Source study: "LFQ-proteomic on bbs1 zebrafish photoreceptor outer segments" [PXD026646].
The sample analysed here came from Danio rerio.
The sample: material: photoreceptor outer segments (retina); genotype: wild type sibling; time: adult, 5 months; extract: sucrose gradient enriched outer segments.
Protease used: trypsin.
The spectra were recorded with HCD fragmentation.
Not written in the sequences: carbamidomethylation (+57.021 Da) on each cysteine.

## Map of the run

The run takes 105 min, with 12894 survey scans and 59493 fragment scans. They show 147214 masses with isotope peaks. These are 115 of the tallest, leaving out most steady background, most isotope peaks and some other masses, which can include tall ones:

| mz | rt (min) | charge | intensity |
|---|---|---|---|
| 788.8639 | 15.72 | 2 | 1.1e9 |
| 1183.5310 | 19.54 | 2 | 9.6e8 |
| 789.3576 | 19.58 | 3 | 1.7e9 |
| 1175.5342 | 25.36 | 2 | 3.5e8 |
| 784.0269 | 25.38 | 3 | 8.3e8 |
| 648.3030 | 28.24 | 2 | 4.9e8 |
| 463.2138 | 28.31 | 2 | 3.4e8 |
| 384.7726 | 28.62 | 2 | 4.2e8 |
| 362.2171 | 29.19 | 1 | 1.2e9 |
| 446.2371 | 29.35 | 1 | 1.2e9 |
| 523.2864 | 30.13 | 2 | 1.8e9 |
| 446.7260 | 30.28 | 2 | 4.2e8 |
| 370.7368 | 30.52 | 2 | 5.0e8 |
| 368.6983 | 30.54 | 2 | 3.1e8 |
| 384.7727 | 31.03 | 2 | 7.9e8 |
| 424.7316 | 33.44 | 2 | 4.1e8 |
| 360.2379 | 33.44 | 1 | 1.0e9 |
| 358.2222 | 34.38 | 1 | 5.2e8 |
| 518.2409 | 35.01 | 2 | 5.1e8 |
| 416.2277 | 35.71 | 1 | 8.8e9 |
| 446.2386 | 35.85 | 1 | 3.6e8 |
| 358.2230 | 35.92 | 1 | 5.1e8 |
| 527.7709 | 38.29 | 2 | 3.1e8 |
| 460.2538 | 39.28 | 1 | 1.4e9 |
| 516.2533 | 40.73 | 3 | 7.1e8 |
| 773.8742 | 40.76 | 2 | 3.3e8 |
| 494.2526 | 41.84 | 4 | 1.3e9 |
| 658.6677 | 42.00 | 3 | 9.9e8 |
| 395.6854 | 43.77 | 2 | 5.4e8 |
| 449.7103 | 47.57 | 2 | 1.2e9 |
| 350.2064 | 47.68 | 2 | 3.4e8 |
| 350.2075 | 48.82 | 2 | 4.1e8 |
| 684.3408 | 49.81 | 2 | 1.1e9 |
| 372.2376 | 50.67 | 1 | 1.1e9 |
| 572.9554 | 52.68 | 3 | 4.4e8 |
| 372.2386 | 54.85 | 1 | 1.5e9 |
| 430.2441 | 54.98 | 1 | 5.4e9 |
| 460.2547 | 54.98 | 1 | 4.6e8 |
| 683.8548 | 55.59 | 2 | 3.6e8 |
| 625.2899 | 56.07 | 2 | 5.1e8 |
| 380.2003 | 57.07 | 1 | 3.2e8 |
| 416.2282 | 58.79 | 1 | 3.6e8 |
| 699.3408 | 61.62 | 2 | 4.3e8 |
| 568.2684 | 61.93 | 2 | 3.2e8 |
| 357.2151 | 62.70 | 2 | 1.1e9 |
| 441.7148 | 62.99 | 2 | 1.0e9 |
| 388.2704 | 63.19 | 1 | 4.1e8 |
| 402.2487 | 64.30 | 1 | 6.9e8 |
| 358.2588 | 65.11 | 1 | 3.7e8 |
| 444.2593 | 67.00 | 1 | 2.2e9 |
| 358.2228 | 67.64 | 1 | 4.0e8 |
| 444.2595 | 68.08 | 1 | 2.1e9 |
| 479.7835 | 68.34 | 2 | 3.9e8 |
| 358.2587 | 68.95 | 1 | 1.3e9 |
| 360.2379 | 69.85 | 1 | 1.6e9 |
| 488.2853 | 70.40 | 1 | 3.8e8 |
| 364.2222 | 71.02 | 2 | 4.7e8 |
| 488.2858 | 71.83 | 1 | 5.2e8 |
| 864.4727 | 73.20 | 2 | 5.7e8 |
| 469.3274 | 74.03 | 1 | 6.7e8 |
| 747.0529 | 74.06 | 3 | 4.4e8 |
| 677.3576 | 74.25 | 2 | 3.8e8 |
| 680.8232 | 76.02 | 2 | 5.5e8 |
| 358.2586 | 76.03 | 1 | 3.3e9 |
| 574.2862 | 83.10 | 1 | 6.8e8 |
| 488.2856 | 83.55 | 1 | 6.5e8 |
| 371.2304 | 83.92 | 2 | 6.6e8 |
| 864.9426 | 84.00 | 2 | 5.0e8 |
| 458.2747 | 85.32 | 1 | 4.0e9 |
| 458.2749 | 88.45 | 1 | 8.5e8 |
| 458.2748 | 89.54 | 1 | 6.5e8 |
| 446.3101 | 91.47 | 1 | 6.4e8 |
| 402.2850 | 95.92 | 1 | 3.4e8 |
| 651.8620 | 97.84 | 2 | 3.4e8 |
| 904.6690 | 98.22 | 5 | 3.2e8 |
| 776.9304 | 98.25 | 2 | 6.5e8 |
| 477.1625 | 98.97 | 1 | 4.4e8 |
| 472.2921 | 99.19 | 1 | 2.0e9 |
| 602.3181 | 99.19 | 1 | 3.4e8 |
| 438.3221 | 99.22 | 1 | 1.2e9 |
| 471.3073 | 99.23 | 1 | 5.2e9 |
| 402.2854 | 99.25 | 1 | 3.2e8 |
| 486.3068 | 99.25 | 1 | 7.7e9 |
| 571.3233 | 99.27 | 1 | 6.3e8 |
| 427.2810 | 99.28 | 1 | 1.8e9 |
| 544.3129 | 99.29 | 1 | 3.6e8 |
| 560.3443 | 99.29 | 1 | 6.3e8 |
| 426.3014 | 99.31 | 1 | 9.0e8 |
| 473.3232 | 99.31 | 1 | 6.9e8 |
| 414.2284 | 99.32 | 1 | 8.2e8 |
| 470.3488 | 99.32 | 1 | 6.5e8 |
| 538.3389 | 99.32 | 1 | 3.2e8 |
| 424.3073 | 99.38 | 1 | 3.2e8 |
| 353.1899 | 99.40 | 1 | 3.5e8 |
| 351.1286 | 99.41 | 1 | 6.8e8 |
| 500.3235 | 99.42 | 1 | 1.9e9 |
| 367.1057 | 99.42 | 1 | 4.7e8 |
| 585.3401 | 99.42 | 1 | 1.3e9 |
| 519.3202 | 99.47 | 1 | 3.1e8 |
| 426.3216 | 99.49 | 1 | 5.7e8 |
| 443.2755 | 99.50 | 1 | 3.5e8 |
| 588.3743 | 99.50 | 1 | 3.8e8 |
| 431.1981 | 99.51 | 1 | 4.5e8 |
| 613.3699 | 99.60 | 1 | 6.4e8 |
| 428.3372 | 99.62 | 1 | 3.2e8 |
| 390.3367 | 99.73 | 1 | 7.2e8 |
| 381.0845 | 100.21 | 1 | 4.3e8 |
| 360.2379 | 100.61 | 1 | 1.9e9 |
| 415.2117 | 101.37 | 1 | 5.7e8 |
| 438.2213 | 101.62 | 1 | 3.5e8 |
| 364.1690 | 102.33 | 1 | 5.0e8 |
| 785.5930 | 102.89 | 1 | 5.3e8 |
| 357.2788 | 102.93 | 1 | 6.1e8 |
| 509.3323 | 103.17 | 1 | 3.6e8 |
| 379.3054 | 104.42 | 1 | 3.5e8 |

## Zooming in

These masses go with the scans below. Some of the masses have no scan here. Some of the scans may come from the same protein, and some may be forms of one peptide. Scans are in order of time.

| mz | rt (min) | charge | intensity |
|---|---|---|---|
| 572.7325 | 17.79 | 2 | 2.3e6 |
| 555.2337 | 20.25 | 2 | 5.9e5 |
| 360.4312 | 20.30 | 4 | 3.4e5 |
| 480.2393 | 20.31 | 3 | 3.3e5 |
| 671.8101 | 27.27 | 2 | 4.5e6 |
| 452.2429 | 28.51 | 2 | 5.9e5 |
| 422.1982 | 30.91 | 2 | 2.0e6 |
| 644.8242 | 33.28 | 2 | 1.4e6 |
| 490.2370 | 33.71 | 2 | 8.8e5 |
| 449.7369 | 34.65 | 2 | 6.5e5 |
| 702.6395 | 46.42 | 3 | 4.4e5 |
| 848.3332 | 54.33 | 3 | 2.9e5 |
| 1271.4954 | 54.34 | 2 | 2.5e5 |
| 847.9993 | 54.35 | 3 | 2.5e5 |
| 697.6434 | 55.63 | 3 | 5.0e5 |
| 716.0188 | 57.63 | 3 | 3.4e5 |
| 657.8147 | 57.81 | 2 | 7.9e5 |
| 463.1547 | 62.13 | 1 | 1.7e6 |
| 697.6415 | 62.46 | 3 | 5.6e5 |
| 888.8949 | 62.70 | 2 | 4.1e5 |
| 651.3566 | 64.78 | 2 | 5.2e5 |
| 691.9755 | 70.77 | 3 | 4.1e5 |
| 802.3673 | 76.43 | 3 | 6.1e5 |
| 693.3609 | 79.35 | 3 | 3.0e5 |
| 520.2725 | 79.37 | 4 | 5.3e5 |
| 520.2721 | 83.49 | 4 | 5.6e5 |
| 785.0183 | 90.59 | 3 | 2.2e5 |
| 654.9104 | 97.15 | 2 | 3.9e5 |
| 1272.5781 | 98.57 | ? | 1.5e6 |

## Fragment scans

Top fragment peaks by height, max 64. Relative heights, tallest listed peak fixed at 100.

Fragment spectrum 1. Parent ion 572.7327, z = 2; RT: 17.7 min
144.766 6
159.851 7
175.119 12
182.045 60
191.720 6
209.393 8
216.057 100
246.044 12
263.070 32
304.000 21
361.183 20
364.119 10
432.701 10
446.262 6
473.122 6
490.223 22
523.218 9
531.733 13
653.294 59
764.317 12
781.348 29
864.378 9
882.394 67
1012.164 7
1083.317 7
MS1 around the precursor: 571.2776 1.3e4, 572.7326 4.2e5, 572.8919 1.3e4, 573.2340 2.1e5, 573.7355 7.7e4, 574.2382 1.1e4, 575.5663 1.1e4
Matched peaks: y1+ = 175.119, y3+ = 361.183, y4+ = 490.223, y5+ = 653.294, y6+ = 781.348, y7+ = 882.394, b2+ = 263.070, b3+ = 364.119, y6-NH3+ = 764.317, y7-H2O+ = 864.378, y7-H2O++ = 432.701
ID: DM[+15.9949]TQYEGER
Certainty: very strong, 99%
Competing matches: none

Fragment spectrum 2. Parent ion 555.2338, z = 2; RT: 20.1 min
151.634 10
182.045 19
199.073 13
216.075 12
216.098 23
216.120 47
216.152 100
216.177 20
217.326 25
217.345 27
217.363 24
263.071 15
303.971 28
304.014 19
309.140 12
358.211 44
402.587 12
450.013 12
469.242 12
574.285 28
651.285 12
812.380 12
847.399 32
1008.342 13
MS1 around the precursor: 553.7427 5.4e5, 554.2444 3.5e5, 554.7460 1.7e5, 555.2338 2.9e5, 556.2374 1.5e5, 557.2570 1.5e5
Matched peaks: y3+ = 358.211, y5+ = 574.285, y7+ = 847.399, b2+ = 263.071, y4-H2O+ = 469.242, b2-CH4SO+ = 199.073
ID: DM[+15.9949]CLSEPNK
Certainty: strong, 90%
Competing matches: none

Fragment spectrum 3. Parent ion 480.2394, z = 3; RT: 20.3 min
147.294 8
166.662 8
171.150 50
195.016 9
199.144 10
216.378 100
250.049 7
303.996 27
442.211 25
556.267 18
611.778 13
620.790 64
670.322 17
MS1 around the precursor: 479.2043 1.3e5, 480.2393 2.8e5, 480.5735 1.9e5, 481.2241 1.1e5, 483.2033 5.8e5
Matched peaks: y7++ = 442.211, y9++ = 556.267, y10++ = 620.790, y11++ = 670.322, b2+ = 199.144, y10-H2O++ = 611.778, a2+ = 171.150
ID: VVELDEHNDGRR
Certainty: strong, 90%
Competing matches: none

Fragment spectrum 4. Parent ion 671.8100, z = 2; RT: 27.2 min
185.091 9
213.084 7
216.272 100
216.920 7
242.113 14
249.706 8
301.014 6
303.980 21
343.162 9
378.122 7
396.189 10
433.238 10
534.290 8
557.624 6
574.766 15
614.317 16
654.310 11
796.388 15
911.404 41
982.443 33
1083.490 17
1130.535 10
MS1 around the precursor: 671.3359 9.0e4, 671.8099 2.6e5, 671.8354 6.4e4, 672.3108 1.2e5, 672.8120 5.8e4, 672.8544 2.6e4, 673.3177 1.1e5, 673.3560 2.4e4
Matched peaks: y4+ = 433.238, y5+ = 534.290, y7+ = 796.388, y8+ = 911.404, y9+ = 982.443, y10+ = 1083.490, b3-H2O+ = 242.113, b4-H2O+ = 343.162
ID: GTTTADDFTQGTK
Certainty: very strong, 99%
Competing matches: none

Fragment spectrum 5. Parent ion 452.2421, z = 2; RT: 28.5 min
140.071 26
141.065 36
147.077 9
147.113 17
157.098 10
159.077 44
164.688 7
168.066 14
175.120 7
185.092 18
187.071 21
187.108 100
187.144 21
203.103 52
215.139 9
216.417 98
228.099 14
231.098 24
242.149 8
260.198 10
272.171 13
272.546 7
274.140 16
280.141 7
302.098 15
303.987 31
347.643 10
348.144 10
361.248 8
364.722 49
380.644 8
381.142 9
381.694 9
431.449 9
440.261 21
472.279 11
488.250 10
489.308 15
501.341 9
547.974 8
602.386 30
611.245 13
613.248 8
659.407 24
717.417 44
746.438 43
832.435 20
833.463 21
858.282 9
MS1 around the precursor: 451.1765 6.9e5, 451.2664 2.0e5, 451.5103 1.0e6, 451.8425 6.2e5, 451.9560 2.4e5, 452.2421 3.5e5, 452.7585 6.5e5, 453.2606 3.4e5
Matched peaks: y1+ = 147.113, y2+ = 260.198, y3+ = 361.248, y4+ = 489.308, y5+ = 602.386, y6+ = 717.417, y7+ = 832.435, b2+ = 187.071, b3+ = 302.098, y4-NH3+ = 472.279, a2+ = 159.077
ID: ADDLQTIK
Certainty: very strong, 99%
Competing matches: none

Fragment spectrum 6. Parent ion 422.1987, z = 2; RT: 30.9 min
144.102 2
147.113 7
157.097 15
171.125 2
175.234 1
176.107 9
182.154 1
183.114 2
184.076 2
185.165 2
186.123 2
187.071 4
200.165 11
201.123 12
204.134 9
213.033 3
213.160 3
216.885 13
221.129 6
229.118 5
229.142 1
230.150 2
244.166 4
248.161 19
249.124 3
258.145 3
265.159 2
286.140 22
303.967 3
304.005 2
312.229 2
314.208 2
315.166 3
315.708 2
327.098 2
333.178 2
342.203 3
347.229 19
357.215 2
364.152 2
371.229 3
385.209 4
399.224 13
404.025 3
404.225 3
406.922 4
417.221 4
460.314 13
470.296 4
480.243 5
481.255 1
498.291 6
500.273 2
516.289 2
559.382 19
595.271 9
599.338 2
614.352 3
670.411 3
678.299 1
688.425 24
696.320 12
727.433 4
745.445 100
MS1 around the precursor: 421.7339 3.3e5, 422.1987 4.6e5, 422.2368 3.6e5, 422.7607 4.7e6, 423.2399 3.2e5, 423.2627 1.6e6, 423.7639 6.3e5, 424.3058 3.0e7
Matched peaks: y1+ = 147.113, y2+ = 204.134, y3+ = 333.178, y4+ = 480.243, y5+ = 595.271, y6+ = 696.320, b2+ = 249.124, b3+ = 364.152, y2-H2O+ = 186.123, y3-H2O+ = 315.166, a2+ = 221.129
ID: FTDFEGK
Certainty: strong, 90%
Competing matches: none

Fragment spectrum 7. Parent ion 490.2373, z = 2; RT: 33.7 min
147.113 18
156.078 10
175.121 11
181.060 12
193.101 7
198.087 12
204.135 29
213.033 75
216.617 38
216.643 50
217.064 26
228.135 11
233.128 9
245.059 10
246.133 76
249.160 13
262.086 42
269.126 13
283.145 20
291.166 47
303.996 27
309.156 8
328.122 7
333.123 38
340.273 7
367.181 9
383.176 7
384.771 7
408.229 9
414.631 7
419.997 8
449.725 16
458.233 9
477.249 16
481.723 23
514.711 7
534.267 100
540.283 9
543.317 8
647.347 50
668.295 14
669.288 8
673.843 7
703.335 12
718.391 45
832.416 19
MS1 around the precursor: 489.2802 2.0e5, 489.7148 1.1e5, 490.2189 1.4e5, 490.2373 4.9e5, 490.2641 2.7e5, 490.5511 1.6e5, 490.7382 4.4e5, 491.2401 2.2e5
Matched peaks: y1+ = 147.113, y2+ = 204.135, y3+ = 291.166, y4+ = 477.249, y5+ = 534.267, y6+ = 647.347, y7+ = 718.391, b2+ = 262.086, b3+ = 333.123, b2-CH4SO+ = 198.087, b2-NH3+ = 245.059, b3-CH4SO+ = 269.126, prec-NH3++ = 481.723
ID: M[+15.9949]NAIGWSGK
Certainty: very strong, 99%
Competing matches: none

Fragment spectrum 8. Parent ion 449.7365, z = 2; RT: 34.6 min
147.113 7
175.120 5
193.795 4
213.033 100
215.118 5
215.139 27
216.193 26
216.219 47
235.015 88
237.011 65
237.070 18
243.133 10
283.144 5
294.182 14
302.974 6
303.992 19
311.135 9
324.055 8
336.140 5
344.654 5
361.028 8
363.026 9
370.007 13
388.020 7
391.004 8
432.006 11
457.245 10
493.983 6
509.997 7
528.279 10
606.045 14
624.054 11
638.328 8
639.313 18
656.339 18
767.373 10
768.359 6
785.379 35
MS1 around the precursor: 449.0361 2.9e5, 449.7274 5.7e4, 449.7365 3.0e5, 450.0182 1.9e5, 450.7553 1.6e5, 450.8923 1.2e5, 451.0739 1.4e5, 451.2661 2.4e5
Matched peaks: y1+ = 147.113, y2+ = 294.182, y3+ = 457.245, y4+ = 528.279, y5+ = 656.339, y6+ = 785.379, b2+ = 243.133, y5-NH3+ = 639.313, y6-H2O+ = 767.373, y6-NH3+ = 768.359, a2+ = 215.139
ID: IEQAYFK
Certainty: very strong, 99%
Competing matches: none

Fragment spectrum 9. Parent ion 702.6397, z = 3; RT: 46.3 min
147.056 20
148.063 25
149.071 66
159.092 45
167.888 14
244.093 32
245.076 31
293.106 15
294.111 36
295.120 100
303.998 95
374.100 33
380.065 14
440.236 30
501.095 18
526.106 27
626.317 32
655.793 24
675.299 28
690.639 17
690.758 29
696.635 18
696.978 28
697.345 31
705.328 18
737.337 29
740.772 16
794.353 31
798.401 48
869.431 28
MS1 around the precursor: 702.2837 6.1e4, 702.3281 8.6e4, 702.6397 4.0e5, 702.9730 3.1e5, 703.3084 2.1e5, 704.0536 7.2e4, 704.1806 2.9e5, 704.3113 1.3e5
Matched peaks: y3+ = 440.236, y4+ = 626.317, y5+ = 697.345, y6+ = 798.401, y7+ = 869.431, y13++ = 737.337, y13-CH4SO++ = 705.328, b3-NH3+ = 374.100, prec-H2O+++ = 696.635, internal GGE = 244.093, immonium W = 159.092
ID: QM[+15.9949]DELVDM[+15.9949]GGEATAWHQR
Certainty: strong, 90%
Competing matches: none

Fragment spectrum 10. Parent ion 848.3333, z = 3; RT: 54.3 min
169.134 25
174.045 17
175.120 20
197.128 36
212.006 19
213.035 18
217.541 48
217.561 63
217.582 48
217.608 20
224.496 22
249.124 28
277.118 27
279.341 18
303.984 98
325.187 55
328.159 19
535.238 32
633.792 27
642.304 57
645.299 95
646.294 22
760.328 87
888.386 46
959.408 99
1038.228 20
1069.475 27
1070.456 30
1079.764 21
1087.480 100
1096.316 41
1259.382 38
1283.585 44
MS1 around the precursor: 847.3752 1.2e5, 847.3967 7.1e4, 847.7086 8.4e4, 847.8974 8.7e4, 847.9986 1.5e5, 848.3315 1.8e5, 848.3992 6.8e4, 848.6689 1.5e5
Matched peaks: y1+ = 175.120, y5+ = 645.299, y6+ = 760.328, y7+ = 888.386, y8+ = 959.408, y9+ = 1087.480, y11+ = 1283.585, y11++ = 642.304, b2+ = 277.118, b9+ = 1096.316, b10+ = 1259.382, y9-H2O+ = 1069.475, y9-NH3+ = 1070.456, y9-H2O++ = 535.238, y11-NH3++ = 633.792, a2+ = 249.124, internal PV-CO = 169.134, internal PV = 197.128, internal PVQ = 325.187, internal QAQ = 328.159
ID: FEEDDDDDDYPVQAQDGSYYR with an M+1 precursor
Certainty: strong, 90%
Competing matches: none

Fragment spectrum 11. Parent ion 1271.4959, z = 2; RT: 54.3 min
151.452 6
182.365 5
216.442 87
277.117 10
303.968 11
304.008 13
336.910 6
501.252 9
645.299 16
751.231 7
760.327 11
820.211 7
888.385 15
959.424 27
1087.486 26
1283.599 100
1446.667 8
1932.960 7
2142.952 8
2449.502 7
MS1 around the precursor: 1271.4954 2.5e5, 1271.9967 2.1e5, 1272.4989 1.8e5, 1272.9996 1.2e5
Matched peaks: y3+ = 501.252, y5+ = 645.299, y6+ = 760.327, y7+ = 888.385, y8+ = 959.424, y9+ = 1087.486, y11+ = 1283.599, y12+ = 1446.667, b2+ = 277.117, b6+ = 751.231
ID: FEEDDDDDDYPVQAQDGSYYR
Certainty: very strong, 99%
Competing matches: none

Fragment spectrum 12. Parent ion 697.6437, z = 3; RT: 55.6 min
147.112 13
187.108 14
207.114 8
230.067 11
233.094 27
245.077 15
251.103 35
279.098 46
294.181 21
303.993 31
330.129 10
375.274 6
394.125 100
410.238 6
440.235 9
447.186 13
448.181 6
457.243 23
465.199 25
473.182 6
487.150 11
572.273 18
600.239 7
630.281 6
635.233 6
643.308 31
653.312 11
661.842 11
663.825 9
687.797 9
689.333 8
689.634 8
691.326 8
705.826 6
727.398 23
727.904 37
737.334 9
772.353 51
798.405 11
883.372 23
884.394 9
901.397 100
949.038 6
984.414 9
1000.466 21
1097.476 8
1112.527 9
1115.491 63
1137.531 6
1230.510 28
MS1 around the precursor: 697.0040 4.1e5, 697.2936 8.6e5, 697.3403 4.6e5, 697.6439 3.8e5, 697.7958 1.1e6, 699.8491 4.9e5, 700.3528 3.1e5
Matched peaks: y3+ = 440.235, y6+ = 798.405, y10+ = 1112.527, y11++ = 630.281, y12++ = 687.797, y13++ = 737.334, b4-NH3+ = 487.150, b5-NH3+ = 600.239
ID: QMDELVDM[+15.9949]GGEATAWHQR with an M+1 precursor
Certainty: strong, 90%
Competing matches: none

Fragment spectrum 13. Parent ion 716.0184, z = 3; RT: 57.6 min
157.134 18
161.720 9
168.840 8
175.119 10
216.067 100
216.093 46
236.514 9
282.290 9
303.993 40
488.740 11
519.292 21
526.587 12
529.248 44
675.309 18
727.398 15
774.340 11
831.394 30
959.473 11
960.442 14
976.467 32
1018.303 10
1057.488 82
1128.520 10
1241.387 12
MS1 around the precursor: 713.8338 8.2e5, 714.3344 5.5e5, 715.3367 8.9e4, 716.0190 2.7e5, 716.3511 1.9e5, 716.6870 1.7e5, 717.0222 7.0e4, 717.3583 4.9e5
Matched peaks: y1+ = 175.119, y6+ = 675.309, y8+ = 831.394, y9+ = 960.442, y10+ = 1057.488, y10++ = 529.248, b9+ = 976.467, b9++ = 488.740, a2+ = 157.134
ID: AIGKDDFTQIPEGVNGAEER
Certainty: strong, 90%
Competing matches: none

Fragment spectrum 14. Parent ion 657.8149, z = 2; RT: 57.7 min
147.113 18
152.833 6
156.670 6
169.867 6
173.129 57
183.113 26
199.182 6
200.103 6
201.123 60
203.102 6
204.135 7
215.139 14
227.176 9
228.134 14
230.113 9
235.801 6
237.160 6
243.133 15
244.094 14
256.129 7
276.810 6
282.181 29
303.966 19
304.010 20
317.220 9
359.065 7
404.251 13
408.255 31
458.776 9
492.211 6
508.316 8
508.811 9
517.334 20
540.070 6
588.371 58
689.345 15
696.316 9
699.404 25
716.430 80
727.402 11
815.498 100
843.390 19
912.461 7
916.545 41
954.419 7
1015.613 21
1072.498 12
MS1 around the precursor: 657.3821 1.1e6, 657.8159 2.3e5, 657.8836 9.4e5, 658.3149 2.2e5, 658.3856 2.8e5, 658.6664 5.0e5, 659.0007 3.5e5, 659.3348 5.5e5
Relative to scan 6, the neutral mass is about 471.23 Da heavier. The peaks in common include scan 6's y1+, y2+ and y6+.
Matched peaks: y1+ = 147.113, y2+ = 204.135, y6+ = 696.316, y7+ = 843.390, y9+ = 1072.498, b2+ = 243.133, y8-NH3+ = 954.419, a2+ = 215.139
ID: IETQFTDFEGK
Certainty: strong, 90%
Competing matches: none

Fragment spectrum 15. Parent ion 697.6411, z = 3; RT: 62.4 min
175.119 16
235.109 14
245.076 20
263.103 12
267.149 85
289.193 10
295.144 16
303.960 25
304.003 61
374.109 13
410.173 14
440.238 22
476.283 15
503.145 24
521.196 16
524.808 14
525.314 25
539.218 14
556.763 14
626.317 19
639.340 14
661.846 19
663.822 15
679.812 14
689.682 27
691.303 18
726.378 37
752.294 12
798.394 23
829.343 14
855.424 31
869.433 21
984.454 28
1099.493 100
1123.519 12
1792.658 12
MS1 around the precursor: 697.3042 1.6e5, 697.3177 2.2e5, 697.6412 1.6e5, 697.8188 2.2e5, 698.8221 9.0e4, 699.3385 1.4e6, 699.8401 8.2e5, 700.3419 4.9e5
Matched peaks: y1+ = 175.119, y3+ = 440.238, y4+ = 626.317, y6+ = 798.394, y7+ = 869.433, y10++ = 556.763, y12++ = 679.812, b3-NH3+ = 374.109, b4-NH3+ = 503.145, b7-H2O+ = 829.343, prec-H2O+++ = 691.303
ID: QM[+15.9949]DELVDMGGEATAWHQR with an M+1 precursor
Certainty: strong, 90%
Competing matches: none

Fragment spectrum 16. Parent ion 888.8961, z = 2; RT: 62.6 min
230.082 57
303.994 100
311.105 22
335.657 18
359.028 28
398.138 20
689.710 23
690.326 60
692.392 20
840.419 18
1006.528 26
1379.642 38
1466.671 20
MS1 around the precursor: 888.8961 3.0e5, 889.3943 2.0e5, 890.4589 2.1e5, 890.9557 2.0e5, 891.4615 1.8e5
Matched peaks: y6+ = 692.392, y9+ = 1006.528, y12+ = 1379.642, y12++ = 690.326, y13+ = 1466.671, b2+ = 311.105, b3+ = 398.138
ID: YM[+15.9949]SPM[+15.9949]EAQDFGIIDK
Certainty: strong, 90%
Competing matches: none

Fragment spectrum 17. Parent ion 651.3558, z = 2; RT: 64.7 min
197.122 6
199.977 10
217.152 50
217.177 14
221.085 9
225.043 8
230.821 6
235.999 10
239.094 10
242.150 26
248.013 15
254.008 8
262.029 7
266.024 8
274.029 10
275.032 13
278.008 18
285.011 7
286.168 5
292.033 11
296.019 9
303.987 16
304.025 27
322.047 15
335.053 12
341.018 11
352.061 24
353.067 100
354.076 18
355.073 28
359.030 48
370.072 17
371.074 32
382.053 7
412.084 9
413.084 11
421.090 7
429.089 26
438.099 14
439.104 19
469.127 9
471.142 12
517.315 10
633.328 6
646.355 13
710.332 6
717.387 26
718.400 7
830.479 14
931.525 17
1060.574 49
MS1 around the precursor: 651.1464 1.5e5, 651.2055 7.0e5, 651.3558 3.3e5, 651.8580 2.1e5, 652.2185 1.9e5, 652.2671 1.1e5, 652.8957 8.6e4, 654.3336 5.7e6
Matched peaks: y5+ = 517.315, y6+ = 646.355, y7+ = 717.387, y8+ = 830.479, y9+ = 931.525, y10+ = 1060.574, b2+ = 242.150
ID: LQETLAELTGAR
Certainty: very strong, 99%
Competing matches: none

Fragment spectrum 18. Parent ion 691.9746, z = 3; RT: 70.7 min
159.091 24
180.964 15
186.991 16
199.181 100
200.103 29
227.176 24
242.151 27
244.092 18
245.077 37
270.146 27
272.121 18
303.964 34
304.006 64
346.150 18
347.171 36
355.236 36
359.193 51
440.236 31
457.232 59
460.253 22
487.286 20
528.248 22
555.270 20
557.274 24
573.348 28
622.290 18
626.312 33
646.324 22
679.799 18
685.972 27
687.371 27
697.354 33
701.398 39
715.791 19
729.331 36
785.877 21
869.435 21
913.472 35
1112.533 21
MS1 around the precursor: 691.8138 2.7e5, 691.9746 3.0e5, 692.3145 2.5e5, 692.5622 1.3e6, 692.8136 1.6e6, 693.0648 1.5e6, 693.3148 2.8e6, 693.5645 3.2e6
Against scan 9, this peptide measures about 32.00 Da lighter. Recurring here: that scan's y3+, y4+, y5+ and y7+.
Matched peaks: y3+ = 440.236, y4+ = 626.312, y5+ = 697.354, y7+ = 869.435, y9++ = 528.248, y10+ = 1112.533, y11++ = 622.290, y12++ = 679.799, y13++ = 729.331, y14++ = 785.877, prec-H2O+++ = 685.972, internal GGE = 244.092, internal DELV = 457.232, immonium W = 159.091
ID: QMDELVDMGGEATAWHQR
Certainty: very strong, 99%
Competing matches: none

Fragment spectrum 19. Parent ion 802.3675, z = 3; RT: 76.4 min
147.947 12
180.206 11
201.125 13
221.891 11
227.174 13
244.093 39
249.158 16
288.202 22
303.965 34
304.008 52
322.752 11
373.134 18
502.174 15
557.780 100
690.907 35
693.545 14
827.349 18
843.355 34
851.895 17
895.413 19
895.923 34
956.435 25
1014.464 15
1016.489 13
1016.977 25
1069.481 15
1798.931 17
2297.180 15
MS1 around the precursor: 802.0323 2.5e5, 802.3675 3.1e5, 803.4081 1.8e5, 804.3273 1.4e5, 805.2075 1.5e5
Matched peaks: y7+ = 843.355, y8+ = 956.435, y15++ = 895.413, y17++ = 1016.489, b2+ = 244.093, b3+ = 373.134, b4+ = 502.174
ID: DQEELAQQYETILQECGHGR with an M+1 precursor
Certainty: strong, 90%
Competing matches: none

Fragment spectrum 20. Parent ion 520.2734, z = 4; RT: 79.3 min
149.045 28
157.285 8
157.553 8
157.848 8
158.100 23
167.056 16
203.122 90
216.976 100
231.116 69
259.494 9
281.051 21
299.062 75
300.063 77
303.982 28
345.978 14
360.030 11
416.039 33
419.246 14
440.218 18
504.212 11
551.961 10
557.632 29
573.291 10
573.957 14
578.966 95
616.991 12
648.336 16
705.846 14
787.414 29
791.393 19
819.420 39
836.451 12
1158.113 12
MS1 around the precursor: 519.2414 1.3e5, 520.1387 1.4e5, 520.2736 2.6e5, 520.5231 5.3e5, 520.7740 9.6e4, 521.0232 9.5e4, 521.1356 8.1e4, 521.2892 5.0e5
Matched peaks: y3+ = 419.246, y10++ = 648.336, y11++ = 705.846, y14++ = 819.420, y15+++ = 578.966, b2+ = 231.116, y14-CH4SO++ = 787.414, a2+ = 203.122, internal PGGID = 440.218
ID: MVIPGGIDIHTHLQM[+15.9949]PFR
Certainty: strong, 90%
Competing matches: none

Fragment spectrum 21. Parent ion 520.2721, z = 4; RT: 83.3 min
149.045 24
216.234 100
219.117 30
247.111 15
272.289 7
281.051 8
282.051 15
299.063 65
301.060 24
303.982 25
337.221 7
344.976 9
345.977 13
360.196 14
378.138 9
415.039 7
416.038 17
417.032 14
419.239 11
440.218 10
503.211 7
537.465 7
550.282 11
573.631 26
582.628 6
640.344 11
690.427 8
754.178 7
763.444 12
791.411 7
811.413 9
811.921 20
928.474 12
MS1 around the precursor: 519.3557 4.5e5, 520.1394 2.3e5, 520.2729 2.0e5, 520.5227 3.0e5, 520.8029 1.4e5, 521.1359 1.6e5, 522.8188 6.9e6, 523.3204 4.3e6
Matched peaks: y3+ = 419.239, y4+ = 550.282, y6+ = 791.411, y7+ = 928.474, y10++ = 640.344, y14++ = 811.413, y15+++ = 573.631, b2+ = 247.111, b3+ = 360.196, a2+ = 219.117
ID: M[+15.9949]VIPGGIDIHTHLQMPFR
Certainty: strong, 90%
Competing matches: none

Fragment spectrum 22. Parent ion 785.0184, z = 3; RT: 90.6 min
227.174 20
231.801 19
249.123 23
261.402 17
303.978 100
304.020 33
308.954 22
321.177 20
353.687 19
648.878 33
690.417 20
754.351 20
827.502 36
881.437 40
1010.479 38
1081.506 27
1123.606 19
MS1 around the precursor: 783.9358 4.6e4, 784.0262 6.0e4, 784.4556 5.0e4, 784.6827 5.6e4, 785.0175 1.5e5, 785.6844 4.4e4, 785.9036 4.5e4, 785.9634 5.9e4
Matched peaks: y3+ = 321.177, y8+ = 881.437, y9+ = 1010.479, y10+ = 1081.506, a2+ = 249.123
ID: EFTGFDALENM[+15.9949]AEGDQFLSSK with an M+1 precursor
Certainty: weak, 60%
Competing matches: none

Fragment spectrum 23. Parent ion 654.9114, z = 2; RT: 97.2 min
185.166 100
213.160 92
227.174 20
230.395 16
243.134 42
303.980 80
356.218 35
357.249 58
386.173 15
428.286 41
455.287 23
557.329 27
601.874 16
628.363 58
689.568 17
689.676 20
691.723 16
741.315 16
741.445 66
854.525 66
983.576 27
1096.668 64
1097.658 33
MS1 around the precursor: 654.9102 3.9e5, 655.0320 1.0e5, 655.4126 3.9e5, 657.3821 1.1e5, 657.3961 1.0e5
Matched peaks: y3+ = 357.249, y4+ = 428.286, y5+ = 557.329, y6+ = 628.363, y7+ = 741.445, y8+ = 854.525, y9+ = 983.576, y10+ = 1096.668, b2+ = 213.160, b4+ = 455.287, a2+ = 185.166, internal IL = 227.174, internal LE = 243.134, internal ILE = 356.218
ID: VILELIAEAPIK
Certainty: very strong, 99%
Competing matches: none

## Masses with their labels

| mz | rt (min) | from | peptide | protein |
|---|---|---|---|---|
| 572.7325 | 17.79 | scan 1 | DM[+15.9949]TQYEGER | sv2a |
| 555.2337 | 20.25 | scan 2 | DM[+15.9949]CLSEPNK | sv2a |
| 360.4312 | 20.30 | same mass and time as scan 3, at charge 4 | VVELDEHNDGRR | glrx2 |
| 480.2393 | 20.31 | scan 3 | VVELDEHNDGRR | glrx2 |
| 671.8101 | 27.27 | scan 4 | GTTTADDFTQGTK | dpysl3 |
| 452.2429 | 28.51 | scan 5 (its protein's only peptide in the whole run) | ADDLQTIK | hnrnpc (rests on one peptide) |
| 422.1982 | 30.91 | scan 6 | FTDFEGK | slc38a5a |
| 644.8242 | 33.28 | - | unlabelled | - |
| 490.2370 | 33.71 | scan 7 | M[+15.9949]NAIGWSGK | mtx2 |
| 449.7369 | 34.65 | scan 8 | IEQAYFK | mtx2 |
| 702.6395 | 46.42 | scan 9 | QM[+15.9949]DELVDM[+15.9949]GGEATAWHQR | sv2a |
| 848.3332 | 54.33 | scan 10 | FEEDDDDDDYPVQAQDGSYYR with an M+1 precursor | sv2a |
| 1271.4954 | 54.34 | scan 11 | FEEDDDDDDYPVQAQDGSYYR | sv2a |
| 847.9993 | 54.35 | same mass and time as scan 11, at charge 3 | FEEDDDDDDYPVQAQDGSYYR | sv2a |
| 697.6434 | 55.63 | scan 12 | QMDELVDM[+15.9949]GGEATAWHQR with an M+1 precursor | sv2a |
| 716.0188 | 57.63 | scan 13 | AIGKDDFTQIPEGVNGAEER | dpysl3 |
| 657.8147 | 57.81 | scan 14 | IETQFTDFEGK | slc38a5a |
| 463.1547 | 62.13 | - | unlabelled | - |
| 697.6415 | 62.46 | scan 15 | QM[+15.9949]DELVDMGGEATAWHQR with an M+1 precursor | sv2a |
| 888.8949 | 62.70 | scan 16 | YM[+15.9949]SPM[+15.9949]EAQDFGIIDK | clpp |
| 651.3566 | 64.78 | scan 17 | LQETLAELTGAR | glrx2 |
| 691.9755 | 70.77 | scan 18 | QMDELVDMGGEATAWHQR | sv2a |
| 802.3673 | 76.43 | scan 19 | DQEELAQQYETILQECGHGR with an M+1 precursor | sv2a |
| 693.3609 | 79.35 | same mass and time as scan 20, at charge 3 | MVIPGGIDIHTHLQM[+15.9949]PFR | dpysl3 |
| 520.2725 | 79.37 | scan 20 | MVIPGGIDIHTHLQM[+15.9949]PFR | dpysl3 |
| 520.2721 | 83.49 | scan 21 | M[+15.9949]VIPGGIDIHTHLQMPFR | dpysl3 |
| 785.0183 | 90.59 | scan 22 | EFTGFDALENM[+15.9949]AEGDQFLSSK with an M+1 precursor (uncertain) | slc38a5a, if the peptide is right |
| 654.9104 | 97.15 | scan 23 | VILELIAEAPIK | hnrpkl |
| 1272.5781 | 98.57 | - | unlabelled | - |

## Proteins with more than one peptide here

- Scans 1, 2, 9, 10, 11, 12, 15, 18 and 19: 5 peptides of Synaptic vesicle glycoprotein 2A (sv2a, E7F6Z2). These scans cover residues 49-69, 125-133, 136-155, 188-196 and 394-411 of its 733 residues.
- Scans 3 and 17: 2 peptides of Glutaredoxin-2, mitochondrial (glrx2, A0A0R4ILJ8). These scans cover residues 92-115 of its 170 residues.
- Scans 4, 13, 20 and 21: 3 peptides of Dihydropyrimidinase-related protein 3 (dpysl3, Q52PJ5). These scans cover residues 64-94 and 342-361 of its 567 residues.
- Scans 6 and 14: 2 peptides of Sodium-coupled neutral amino acid transporter 3 (slc38a5a, A0A8M2BEJ3). These scans cover residues 46-56 of its 491 residues. Scan 22 may belong here too.
- Scans 7 and 8: 2 peptides of Metaxin-2 (mtx2, Q6WFZ4). These scans cover residues 169-177 and 249-255 of its 274 residues.